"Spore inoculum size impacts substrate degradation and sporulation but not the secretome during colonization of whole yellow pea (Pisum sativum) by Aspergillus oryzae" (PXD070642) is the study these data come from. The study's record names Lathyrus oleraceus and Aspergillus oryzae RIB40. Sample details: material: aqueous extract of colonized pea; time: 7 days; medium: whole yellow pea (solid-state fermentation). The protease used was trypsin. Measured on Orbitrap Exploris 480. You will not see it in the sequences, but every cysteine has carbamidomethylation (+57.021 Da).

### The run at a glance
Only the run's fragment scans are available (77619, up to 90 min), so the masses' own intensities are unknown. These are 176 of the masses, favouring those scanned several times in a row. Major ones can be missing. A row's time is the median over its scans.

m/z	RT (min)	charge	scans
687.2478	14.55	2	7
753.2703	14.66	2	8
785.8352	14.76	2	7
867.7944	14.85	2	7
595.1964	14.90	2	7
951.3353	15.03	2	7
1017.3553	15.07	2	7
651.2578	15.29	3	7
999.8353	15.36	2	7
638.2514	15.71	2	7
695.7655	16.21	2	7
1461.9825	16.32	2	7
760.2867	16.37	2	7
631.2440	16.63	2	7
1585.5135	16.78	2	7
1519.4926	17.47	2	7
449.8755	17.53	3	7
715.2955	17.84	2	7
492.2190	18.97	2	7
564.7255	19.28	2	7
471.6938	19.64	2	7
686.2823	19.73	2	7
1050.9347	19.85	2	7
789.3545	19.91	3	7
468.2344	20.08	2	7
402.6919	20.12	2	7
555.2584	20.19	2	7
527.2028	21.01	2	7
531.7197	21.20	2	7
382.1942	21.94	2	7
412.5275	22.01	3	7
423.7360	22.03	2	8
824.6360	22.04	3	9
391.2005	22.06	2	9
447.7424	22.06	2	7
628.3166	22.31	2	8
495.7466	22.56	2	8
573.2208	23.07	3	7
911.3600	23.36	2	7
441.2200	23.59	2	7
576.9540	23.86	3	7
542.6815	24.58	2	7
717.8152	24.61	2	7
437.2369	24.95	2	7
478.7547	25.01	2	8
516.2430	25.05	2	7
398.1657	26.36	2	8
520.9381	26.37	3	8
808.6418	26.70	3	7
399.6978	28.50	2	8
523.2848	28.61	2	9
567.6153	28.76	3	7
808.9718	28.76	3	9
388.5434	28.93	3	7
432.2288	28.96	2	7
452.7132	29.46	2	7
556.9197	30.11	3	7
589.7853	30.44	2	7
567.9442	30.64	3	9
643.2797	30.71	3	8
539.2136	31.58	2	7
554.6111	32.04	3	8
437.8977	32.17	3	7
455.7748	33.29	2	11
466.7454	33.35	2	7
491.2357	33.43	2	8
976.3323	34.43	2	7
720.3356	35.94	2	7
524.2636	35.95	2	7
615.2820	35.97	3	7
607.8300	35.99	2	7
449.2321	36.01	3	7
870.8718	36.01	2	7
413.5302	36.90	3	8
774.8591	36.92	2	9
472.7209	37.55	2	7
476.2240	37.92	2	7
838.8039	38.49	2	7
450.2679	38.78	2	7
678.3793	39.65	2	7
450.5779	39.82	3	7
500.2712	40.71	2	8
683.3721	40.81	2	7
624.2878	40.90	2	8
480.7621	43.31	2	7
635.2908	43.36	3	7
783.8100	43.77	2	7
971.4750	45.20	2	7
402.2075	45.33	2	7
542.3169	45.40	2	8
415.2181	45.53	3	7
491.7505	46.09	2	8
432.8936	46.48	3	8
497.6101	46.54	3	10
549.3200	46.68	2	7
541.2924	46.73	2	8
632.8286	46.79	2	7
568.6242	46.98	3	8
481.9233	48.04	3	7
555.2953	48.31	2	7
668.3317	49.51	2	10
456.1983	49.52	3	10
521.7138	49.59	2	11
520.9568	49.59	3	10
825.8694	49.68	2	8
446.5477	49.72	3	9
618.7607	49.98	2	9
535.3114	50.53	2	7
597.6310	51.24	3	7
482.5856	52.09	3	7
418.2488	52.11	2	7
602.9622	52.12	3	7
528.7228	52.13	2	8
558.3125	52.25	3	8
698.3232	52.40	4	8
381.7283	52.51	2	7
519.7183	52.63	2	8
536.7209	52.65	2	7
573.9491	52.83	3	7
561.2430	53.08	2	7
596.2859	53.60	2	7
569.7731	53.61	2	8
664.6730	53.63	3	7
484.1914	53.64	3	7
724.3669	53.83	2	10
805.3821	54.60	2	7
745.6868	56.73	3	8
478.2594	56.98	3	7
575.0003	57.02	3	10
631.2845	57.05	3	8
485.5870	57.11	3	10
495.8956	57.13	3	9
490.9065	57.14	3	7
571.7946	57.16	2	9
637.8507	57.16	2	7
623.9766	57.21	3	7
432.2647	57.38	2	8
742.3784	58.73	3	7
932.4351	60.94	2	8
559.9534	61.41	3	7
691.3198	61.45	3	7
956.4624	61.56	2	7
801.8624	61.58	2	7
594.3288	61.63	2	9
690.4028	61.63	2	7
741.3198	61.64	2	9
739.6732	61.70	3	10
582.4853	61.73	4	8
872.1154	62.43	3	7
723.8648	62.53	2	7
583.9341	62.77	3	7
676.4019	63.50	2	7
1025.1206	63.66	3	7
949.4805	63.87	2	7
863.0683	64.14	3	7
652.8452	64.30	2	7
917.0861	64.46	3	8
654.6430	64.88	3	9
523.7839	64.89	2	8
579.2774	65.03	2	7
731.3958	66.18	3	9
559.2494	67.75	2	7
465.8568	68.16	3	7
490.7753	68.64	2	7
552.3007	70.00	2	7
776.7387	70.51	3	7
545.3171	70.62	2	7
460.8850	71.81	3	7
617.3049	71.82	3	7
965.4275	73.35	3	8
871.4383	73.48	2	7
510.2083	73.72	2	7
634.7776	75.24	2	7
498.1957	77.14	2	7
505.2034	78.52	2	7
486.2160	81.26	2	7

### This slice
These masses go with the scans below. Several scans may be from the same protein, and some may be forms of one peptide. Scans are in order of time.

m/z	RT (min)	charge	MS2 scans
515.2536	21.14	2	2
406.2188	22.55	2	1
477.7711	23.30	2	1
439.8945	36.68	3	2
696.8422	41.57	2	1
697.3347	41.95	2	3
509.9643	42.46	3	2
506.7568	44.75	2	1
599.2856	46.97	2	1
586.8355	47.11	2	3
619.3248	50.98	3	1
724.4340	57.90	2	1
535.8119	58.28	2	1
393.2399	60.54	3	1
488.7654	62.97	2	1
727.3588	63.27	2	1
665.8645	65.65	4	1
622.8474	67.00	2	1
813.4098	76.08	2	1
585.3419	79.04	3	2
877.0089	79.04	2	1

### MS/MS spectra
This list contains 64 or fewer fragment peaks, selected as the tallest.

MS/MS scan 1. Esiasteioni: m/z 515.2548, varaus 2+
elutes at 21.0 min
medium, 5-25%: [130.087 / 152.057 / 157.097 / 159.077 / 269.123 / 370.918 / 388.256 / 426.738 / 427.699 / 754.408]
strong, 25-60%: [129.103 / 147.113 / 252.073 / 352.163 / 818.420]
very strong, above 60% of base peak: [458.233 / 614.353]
Top candidate: GGPGM(ox)PEQLK (almost certain)
What each peak is: 129.103 is y1-H2O, 130.087 is y1-NH3, 147.113 is y1, 269.123 is b4, 352.163 is b5-CH4SO, 388.256 is y3, 458.233 is y8 2+, 614.353 is y5, 754.408 is y7-CH4SO, 818.420 is y7

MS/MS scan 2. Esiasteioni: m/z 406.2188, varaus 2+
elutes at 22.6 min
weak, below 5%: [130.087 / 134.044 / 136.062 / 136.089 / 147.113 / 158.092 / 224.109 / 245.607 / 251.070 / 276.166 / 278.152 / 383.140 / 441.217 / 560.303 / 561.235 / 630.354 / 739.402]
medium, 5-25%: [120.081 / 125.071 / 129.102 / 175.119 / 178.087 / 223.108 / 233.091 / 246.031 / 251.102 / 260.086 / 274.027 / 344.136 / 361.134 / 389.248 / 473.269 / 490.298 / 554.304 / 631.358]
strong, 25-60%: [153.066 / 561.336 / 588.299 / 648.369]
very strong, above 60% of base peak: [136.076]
Top candidate: YSATITR (almost certain)
What each peak is: 136.076 is immonium Y, 158.092 is y1-NH3, 175.119 is y1, 223.108 is a2, 233.091 is b2-H2O, 251.102 is b2, 276.166 is y2, 389.248 is y3, 473.269 is y4-NH3, 490.298 is y4, 561.336 is y5, 630.354 is y6-H2O, 648.369 is y6

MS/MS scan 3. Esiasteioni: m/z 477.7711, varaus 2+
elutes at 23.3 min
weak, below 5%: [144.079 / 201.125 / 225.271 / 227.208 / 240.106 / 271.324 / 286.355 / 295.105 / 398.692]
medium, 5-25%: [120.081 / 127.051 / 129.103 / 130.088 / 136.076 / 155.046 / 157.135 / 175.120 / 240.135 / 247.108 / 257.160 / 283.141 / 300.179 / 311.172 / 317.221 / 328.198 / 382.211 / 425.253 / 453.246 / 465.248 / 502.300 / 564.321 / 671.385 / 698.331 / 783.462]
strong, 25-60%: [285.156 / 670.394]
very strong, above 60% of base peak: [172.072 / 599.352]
Top candidate: GNLAPGGAVAK (almost certain)
What each peak is: 129.103 is y1-H2O, 130.088 is y1-NH3, 144.079 is a2, 155.046 is b2-NH3, 172.072 is b2, 201.125 is y2-NH3, 257.160 is a3, 283.141 is int. APGG, 285.156 is b3, 300.179 is y7 2+, 317.221 is y3, 382.211 is int. PGGAV, 425.253 is a5, 453.246 is b5, 502.300 is y6, 599.352 is y7, 670.394 is y8, 783.462 is y9

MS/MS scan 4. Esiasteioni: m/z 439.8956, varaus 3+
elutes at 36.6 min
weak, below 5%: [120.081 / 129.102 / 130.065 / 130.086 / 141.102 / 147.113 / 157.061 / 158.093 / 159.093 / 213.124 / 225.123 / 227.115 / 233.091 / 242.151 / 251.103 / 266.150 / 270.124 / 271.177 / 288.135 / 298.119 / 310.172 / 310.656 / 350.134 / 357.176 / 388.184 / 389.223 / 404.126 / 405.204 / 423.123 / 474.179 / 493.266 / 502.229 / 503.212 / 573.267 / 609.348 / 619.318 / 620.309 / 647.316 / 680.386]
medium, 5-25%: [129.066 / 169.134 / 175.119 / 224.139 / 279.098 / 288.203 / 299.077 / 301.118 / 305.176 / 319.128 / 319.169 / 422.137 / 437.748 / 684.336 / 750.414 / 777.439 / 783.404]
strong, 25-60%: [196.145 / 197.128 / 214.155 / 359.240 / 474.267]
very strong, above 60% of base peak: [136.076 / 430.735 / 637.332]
Top candidate: EWQPPAPHVTR (highly likely)
What each peak is: 158.093 is y1-NH3, 159.093 is immonium W, 175.119 is y1, 288.135 is a2, 298.119 is b2-H2O, 305.176 is y5 2+, 389.223 is y7 2+, 437.748 is y8 2+, 493.266 is y9-NH3 2+, 609.348 is y5, 680.386 is y6, 777.439 is y7

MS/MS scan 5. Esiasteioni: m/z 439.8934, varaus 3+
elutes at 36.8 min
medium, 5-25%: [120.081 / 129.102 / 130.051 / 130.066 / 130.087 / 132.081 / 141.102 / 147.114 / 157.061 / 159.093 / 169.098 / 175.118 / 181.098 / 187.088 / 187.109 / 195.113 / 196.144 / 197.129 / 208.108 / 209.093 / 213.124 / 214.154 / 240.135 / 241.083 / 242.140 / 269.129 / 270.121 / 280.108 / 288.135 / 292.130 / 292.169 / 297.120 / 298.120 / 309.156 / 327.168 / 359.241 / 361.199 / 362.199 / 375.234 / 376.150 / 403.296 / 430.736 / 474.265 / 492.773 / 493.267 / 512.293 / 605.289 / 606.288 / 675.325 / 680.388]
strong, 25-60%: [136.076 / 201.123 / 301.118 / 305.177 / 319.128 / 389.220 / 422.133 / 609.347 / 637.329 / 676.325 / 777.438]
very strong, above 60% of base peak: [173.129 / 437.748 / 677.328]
Same precursor as scan 4 and at about the same time. Shared peaks include that scan's y1, y5, y5 2+, y6, y7, y7 2+ and y8 2+.
Top candidate: EWQPPAPHVTR (almost certain)
What each peak is: 159.093 is immonium W, 175.118 is y1, 288.135 is a2, 292.169 is y8 3+, 298.120 is b2-H2O, 305.177 is y5 2+, 375.234 is y3, 389.220 is y7 2+, 437.748 is y8 2+, 492.773 is y9-H2O 2+, 493.267 is y9-NH3 2+, 512.293 is y4, 609.347 is y5, 680.388 is y6, 777.438 is y7

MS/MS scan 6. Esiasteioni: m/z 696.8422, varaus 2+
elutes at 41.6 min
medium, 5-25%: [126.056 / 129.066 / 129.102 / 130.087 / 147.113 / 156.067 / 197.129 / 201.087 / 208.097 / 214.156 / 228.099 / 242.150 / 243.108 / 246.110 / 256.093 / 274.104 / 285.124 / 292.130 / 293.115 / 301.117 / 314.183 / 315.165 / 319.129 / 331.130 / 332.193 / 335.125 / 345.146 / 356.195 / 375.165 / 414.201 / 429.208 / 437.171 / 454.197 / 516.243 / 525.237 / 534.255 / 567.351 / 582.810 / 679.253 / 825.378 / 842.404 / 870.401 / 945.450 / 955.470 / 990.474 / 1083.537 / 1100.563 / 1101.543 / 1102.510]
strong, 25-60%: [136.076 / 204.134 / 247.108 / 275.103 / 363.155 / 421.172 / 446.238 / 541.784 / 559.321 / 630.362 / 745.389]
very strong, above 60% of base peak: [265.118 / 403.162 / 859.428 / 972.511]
Top candidate: EYQLNDALNQGK (almost certain)
What each peak is: 129.102 is y1-H2O, 130.087 is y1-NH3, 136.076 is immonium Y, 147.113 is y1, 204.134 is y2, 214.156 is int. QL-CO, 242.150 is int. QL, 243.108 is int. NQ, 265.118 is a2, 275.103 is b2-H2O, 292.130 is int. YQ, 293.115 is b2, 301.117 is int. NDA, 314.183 is y3-H2O, 315.165 is y3-NH3, 332.193 is y3, 356.195 is int. QLN, 403.162 is b3-H2O, 414.201 is int. LNDA, 421.172 is b3, 429.208 is y4-NH3, 446.238 is y4, 516.243 is b4-H2O, 534.255 is b4, 541.784 is y10-H2O 2+, 559.321 is y5, 630.362 is y6, 745.389 is y7, 842.404 is y8-NH3, 859.428 is y8, 972.511 is y9, 1083.537 is y10-NH3, 1100.563 is y10

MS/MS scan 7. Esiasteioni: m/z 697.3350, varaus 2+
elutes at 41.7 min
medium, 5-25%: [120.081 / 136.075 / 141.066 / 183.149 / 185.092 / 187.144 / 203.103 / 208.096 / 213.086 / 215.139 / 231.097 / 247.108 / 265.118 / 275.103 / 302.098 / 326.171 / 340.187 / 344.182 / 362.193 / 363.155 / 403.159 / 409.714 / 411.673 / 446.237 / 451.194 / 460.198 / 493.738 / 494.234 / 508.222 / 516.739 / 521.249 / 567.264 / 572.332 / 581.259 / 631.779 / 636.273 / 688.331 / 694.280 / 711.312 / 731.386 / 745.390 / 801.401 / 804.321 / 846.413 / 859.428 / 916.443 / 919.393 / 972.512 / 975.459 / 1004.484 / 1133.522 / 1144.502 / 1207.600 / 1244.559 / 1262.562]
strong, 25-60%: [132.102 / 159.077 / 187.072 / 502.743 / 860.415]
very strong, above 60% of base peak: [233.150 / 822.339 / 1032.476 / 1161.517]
Top candidate: EYQLNDALNQGK picked at isotope +1 (about even); EYQLN(deam)DALNQGK (less likely); EYQ(deam)LNDALNQGK (less likely)
A deamidated peptide is hard to tell from a heavier isotope of the unmodified one.
What each peak is under the best match: 136.075 is immonium Y, 265.118 is a2, 275.103 is b2-H2O, 403.159 is b3-H2O, 446.237 is y4, 688.331 is precursor-NH3 2+, 745.390 is y7, 859.428 is y8, 972.512 is y9

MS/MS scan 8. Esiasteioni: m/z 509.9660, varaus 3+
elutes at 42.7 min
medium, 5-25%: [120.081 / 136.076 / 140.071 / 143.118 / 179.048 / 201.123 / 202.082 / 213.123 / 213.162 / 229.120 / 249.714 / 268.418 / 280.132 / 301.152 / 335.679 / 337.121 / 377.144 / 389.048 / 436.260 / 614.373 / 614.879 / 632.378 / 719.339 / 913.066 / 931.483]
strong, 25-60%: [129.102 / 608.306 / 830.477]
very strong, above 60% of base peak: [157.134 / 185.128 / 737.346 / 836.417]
Top candidate: NSVVGIKPTVGLTSR (more likely than not)
What each peak is: 202.082 is b2, 301.152 is b3, 614.373 is y12 2+, 614.879 is y12 2+ isotope, 632.378 is y6, 830.477 is y8
Probably co-isolated: ALVEGDAFAK/2 at m/z 510.77, with 185.128 is b2, 436.260 is y4, 608.306 is y6, 737.346 is y7, 836.417 is y8

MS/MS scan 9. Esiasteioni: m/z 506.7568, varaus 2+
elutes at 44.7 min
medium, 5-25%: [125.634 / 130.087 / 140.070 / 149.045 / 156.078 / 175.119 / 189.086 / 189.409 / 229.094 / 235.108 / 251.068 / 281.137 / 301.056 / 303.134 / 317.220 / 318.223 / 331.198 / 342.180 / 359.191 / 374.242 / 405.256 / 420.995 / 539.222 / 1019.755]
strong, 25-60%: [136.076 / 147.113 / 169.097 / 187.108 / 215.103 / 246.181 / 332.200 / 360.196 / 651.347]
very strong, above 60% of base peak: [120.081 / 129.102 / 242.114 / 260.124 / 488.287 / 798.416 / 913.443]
Top candidate: VDFYNNLK (almost certain)
What each peak is: 120.081 is immonium F, 129.102 is y1-H2O, 130.087 is y1-NH3, 136.076 is immonium Y, 147.113 is y1, 187.108 is a2, 215.103 is b2, 229.094 is int. NN, 342.180 is int. NNL, 374.242 is y3, 488.287 is y4, 539.222 is int. FYNN, 651.347 is y5, 798.416 is y6, 913.443 is y7

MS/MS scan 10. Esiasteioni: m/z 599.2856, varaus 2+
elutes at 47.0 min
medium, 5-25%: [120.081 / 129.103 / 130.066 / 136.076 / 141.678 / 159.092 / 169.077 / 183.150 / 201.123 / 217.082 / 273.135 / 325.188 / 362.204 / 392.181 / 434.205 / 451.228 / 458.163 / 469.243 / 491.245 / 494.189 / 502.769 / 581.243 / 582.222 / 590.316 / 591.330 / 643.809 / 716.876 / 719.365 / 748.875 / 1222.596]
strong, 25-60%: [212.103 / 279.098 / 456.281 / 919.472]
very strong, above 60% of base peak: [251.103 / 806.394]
Top candidate: DYLSEVENTK (almost certain)
What each peak is: 129.103 is y1-H2O, 136.076 is immonium Y, 201.123 is int. LS, 217.082 is int. SE, 251.103 is a2, 279.098 is b2, 362.204 is y3, 392.181 is b3, 451.228 is y8-H2O 2+, 491.245 is y4, 590.316 is y5, 719.365 is y6, 806.394 is y7, 919.472 is y8

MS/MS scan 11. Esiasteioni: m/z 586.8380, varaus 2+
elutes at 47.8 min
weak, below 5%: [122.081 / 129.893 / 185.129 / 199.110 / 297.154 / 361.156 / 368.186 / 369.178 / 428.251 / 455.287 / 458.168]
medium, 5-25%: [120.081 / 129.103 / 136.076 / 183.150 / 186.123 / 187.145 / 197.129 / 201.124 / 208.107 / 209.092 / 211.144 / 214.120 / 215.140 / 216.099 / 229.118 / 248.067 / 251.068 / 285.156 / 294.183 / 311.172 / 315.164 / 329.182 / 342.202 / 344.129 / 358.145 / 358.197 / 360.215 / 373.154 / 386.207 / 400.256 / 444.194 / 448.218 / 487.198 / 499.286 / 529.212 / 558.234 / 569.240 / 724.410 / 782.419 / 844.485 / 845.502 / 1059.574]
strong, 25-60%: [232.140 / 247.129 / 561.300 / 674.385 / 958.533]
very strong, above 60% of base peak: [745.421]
Top candidate: LTNVALITDGR (almost certain)
What each peak is: 185.129 is int. AL, 186.123 is int. NV-CO, 187.145 is a2, 197.129 is b2-H2O, 214.120 is int. NV, 215.140 is b2, 216.099 is int. TN, 232.140 is y2, 285.156 is int. NVA, 297.154 is int. TNV-H2O, 311.172 is b3-H2O, 315.164 is int. TNV, 329.182 is b3, 386.207 is int. TNVA, 400.256 is a4, 428.251 is b4, 448.218 is y4, 499.286 is b5, 561.300 is y5, 674.385 is y6, 745.421 is y7, 844.485 is y8, 958.533 is y9, 1059.574 is y10

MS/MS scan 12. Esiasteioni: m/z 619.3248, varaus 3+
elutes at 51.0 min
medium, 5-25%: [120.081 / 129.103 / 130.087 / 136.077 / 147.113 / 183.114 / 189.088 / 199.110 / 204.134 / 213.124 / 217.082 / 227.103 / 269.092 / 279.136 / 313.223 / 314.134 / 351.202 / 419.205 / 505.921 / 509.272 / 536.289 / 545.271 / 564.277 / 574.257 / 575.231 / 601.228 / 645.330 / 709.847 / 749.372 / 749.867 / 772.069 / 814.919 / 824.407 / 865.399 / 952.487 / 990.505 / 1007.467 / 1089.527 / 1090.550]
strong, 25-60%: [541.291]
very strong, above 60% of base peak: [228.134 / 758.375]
Top candidate: AGVIPESLHQDTVGTFGK (almost certain)
What each peak is: 120.081 is immonium F, 129.103 is y1-H2O, 130.087 is y1-NH3, 147.113 is y1, 189.088 is int. ES-CO, 204.134 is y2, 217.082 is int. ES, 227.103 is int. PE, 228.134 is b3, 314.134 is int. PES, 351.202 is y3, 509.272 is y5, 545.271 is y10 2+, 564.277 is int. PESLH, 645.330 is y12 2+, 709.847 is y13 2+, 749.372 is y14-H2O 2+, 749.867 is y14-NH3 2+, 758.375 is y14 2+, 814.919 is y15 2+, 824.407 is y8, 952.487 is y9, 1089.527 is y10

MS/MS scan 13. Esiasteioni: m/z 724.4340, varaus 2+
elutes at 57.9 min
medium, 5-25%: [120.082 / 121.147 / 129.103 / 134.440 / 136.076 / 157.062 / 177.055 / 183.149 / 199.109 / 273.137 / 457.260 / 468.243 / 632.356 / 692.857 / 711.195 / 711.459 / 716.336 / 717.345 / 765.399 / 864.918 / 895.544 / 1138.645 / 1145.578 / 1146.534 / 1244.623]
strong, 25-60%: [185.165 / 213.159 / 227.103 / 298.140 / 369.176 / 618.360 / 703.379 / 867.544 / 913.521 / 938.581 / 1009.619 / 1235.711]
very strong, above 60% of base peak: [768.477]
Top candidate: IVPEAAVGGPIAVVR (almost certain)
What each peak is: 185.165 is a2, 199.109 is int. PE-CO, 213.159 is b2, 227.103 is int. PE, 298.140 is int. PEA, 369.176 is int. PEAA, 468.243 is int. PEAAV, 618.360 is y13 2+, 711.459 is y7, 768.477 is y8, 867.544 is y9, 938.581 is y10, 1009.619 is y11, 1138.645 is y12, 1235.711 is y13

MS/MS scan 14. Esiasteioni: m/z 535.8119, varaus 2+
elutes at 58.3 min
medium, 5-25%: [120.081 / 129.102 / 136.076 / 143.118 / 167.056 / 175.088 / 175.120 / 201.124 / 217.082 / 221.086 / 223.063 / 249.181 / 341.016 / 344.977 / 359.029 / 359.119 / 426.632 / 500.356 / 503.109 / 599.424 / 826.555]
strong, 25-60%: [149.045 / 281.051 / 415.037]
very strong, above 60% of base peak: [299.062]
Top candidate: DENLVIIVR (highly likely)
What each peak is: 175.120 is y1, 217.082 is a2, 359.119 is b3, 500.356 is y4, 599.424 is y5, 826.555 is y7

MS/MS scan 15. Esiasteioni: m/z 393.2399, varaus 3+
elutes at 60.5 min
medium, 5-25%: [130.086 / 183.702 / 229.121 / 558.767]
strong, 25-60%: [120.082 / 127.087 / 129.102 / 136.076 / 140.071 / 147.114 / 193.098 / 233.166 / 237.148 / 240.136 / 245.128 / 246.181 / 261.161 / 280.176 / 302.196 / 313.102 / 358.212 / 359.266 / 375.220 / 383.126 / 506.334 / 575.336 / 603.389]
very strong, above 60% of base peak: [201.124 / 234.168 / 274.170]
Top candidate: GPLHGIPFIVK (almost certain)
What each peak is: 120.082 is immonium F, 127.087 is a2, 129.102 is y1-H2O, 130.086 is y1-NH3, 147.114 is y1, 246.181 is y2, 302.196 is y5 2+, 358.212 is int. IPF, 359.266 is y3, 506.334 is y4, 575.336 is b6, 603.389 is y5

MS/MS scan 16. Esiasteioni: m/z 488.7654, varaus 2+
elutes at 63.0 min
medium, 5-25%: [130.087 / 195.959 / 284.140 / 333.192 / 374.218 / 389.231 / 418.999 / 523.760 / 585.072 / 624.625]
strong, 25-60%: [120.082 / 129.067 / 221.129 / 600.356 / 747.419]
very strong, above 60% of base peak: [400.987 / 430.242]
Top candidate: GATFGIPWK (almost certain)
What each peak is: 120.082 is immonium F, 129.067 is b2, 130.087 is y1-NH3, 284.140 is int. PW, 333.192 is y2, 374.218 is y6 2+, 430.242 is y3, 600.356 is y5, 747.419 is y6

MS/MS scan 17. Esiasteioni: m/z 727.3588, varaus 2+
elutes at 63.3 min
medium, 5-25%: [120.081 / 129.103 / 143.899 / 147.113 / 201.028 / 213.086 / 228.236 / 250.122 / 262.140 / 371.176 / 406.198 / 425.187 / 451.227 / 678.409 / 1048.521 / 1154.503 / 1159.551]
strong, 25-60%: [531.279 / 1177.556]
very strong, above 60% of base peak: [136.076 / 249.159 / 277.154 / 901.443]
Top candidate: YIEFPCLPEGTK (highly likely)
What each peak is: 120.081 is immonium F, 129.103 is y1-H2O, 136.076 is immonium Y, 147.113 is y1, 249.159 is a2, 277.154 is b2, 371.176 is int. PCL, 406.198 is b3, 451.227 is y8 2+, 531.279 is y5, 901.443 is y8, 1048.521 is y9, 1159.551 is y10-H2O, 1177.556 is y10

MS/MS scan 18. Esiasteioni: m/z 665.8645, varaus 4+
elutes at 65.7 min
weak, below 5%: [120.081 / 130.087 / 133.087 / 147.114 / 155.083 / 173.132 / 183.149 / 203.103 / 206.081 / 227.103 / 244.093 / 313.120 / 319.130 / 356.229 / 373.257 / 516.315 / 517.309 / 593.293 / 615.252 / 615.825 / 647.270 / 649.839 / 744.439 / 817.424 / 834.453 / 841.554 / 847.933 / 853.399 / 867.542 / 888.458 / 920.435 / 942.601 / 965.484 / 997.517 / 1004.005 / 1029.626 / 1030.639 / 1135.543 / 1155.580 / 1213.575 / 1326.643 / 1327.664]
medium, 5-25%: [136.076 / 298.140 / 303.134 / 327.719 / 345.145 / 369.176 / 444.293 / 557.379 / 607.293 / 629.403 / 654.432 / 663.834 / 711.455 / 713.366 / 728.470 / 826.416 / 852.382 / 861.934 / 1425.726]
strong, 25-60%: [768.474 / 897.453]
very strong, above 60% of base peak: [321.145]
Compared with scan 13, the neutral mass is about 1212.58 Da heavier. The peaks in common include scan 13's y7, y8 and y9. Moved by the same mass: that scan's b2 to 1425.726 (b14 here).
Top candidate: YSGASHGFIVGHIVPEAAVGGPIAVVR (almost certain)
What each peak is: 120.081 is immonium F, 136.076 is immonium Y, 155.083 is int. GP, 227.103 is int. PE, 298.140 is int. PEA, 327.719 is y6 2+, 356.229 is y7 2+, 369.176 is int. PEAA, 373.257 is y3, 444.293 is y4, 557.379 is y5, 607.293 is b12 2+, 654.432 is y6, 663.834 is b13 2+, 711.455 is y7, 713.366 is b14 2+, 768.474 is y8, 826.416 is b16 2+, 861.934 is b17 2+, 867.542 is y9, 888.458 is b18-H2O 2+, 897.453 is b18 2+, 920.435 is b9, 1004.005 is b21 2+, 1213.575 is b12, 1425.726 is b14

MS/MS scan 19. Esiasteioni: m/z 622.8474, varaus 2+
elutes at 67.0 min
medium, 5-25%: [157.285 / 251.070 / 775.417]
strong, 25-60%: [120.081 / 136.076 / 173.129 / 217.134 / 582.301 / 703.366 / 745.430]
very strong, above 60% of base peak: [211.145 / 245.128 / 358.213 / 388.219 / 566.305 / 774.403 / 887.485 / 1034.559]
Top candidate: IPFIADLSPSGK (almost certain)
What each peak is: 120.081 is immonium F, 211.145 is b2, 217.134 is int. PF-CO, 245.128 is int. PF, 358.213 is b3, 388.219 is y4, 566.305 is y11 2+, 703.366 is y7, 774.403 is y8, 887.485 is y9, 1034.559 is y10

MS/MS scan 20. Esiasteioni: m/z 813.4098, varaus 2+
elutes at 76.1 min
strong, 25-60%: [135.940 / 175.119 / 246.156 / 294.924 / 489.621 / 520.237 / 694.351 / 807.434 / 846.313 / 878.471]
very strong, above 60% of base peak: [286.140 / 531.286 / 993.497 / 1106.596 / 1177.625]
Top candidate: DAVYALDAIYGIDAR (almost certain)
What each peak is: 175.119 is y1, 246.156 is y2, 286.140 is b3, 520.237 is b5, 531.286 is y5, 694.351 is y6, 807.434 is y7, 878.471 is y8, 993.497 is y9, 1106.596 is y10, 1177.625 is y11

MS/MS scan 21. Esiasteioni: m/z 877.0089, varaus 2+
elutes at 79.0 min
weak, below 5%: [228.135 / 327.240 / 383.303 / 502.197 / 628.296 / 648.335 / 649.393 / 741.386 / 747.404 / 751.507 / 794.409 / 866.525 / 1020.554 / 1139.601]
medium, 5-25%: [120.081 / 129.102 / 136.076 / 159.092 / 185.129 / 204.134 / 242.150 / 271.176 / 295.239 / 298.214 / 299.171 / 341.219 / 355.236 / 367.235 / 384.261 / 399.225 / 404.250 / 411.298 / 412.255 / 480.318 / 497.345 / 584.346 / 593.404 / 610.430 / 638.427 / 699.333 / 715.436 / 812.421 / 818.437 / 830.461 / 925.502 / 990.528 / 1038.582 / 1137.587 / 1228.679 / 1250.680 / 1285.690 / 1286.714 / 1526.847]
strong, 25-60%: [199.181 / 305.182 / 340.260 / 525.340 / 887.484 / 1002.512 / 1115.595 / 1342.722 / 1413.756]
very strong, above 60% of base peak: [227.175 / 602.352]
Top candidate: LLIAGGLLDGDIPTVTGK (almost certain)
What each peak is: 129.102 is y1-H2O, 185.129 is int. IA, 199.181 is a2, 204.134 is y2, 227.175 is b2, 228.135 is int. GGL, 242.150 is int. IAG, 298.214 is int. LIA, 299.171 is int. IAGG, 305.182 is y3, 340.260 is b3, 341.219 is int. GGLL, 355.236 is int. LIAG, 383.303 is a4, 399.225 is int. GLLD, 404.250 is y4, 411.298 is b4, 497.345 is a6, 525.340 is b6, 584.346 is y6-H2O, 602.352 is y6, 610.430 is a7, 638.427 is b7, 715.436 is y7, 751.507 is b8, 830.461 is y8, 887.484 is y9, 1002.512 is y10, 1038.582 is b11, 1115.595 is y11, 1228.679 is y12, 1285.690 is y13, 1342.722 is y14, 1413.756 is y15, 1526.847 is y16

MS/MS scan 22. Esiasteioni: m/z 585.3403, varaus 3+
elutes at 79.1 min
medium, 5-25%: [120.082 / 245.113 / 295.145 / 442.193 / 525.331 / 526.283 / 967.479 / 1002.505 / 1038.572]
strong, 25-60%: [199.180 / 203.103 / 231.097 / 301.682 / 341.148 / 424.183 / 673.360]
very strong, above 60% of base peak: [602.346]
Top candidate: LLIAGGLLDGDIPTVTGK picked at isotope +1 (about even)
What each peak is: 199.180 is a2, 301.682 is y6 2+, 525.331 is b6, 602.346 is y6, 1002.505 is y10, 1038.572 is b11

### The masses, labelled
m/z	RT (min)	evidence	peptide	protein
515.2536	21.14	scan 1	GGPGM(ox)PEQLK	dihydroxy-acid dehydratase (Q2UU88)
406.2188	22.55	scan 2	YSATITR	dihydroxy-acid dehydratase (Q2UU88)
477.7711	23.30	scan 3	GNLAPGGAVAK	dihydroxy-acid dehydratase (Q2UU88)
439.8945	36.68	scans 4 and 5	EWQPPAPHVTR	dihydroxy-acid dehydratase (Q2UU88)
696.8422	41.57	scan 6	EYQLNDALNQGK	dihydroxy-acid dehydratase (Q2UU88)
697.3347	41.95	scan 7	EYQLNDALNQGK picked at isotope +1 (only a guess)	dihydroxy-acid dehydratase (Q2UU88), if the peptide is right
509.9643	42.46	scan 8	NSVVGIKPTVGLTSR (uncertain)	DNA, SC011 (Q2U0P3), if the peptide is right
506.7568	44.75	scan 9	VDFYNNLK	DNA, SC011 (Q2U0P3)
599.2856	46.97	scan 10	DYLSEVENTK	DNA, SC011 (Q2U0P3)
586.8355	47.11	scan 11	LTNVALITDGR	dihydroxy-acid dehydratase (Q2UU88)
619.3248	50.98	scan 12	AGVIPESLHQDTVGTFGK	DNA, SC011 (Q2U0P3)
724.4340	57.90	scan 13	IVPEAAVGGPIAVVR	dihydroxy-acid dehydratase (Q2UU88)
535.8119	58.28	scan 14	DENLVIIVR	dihydroxy-acid dehydratase (Q2UU88)
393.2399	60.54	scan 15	GPLHGIPFIVK	DNA, SC011 (Q2U0P3)
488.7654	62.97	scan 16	GATFGIPWK	DNA, SC011 (Q2U0P3)
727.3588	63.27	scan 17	YIEFPCLPEGTK	dihydroxy-acid dehydratase (Q2UU88)
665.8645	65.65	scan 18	YSGASHGFIVGHIVPEAAVGGPIAVVR	dihydroxy-acid dehydratase (Q2UU88)
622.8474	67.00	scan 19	IPFIADLSPSGK	dihydroxy-acid dehydratase (Q2UU88)
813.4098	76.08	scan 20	DAVYALDAIYGIDAR	DNA, SC011 (Q2U0P3)
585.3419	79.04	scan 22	LLIAGGLLDGDIPTVTGK picked at isotope +1 (uncertain)	dihydroxy-acid dehydratase (Q2UU88), if the peptide is right
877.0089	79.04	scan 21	LLIAGGLLDGDIPTVTGK	dihydroxy-acid dehydratase (Q2UU88)

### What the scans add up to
- Scans 1, 2, 3, 4, 5, 6, 11, 13, 14, 17, 18, 19 and 21: 12 peptides of dihydroxy-acid dehydratase (AO090009000414, Q2UU88). These scans cover residues 17-28, 39-45, 350-361, 379-396, 433-443, 462-473, 477-485, 491-500, 510-547 and 576-586 of its 608 residues. Scans 7 and 22 may belong here too.
- Scans 9, 10, 12, 15, 16 and 20: 6 peptides of DNA, SC011 (AO090011000357, Q2U0P3). These scans cover residues 132-142, 270-287, 291-305, 333-341 and 408-425 of its 590 residues. Scan 8 may belong here too.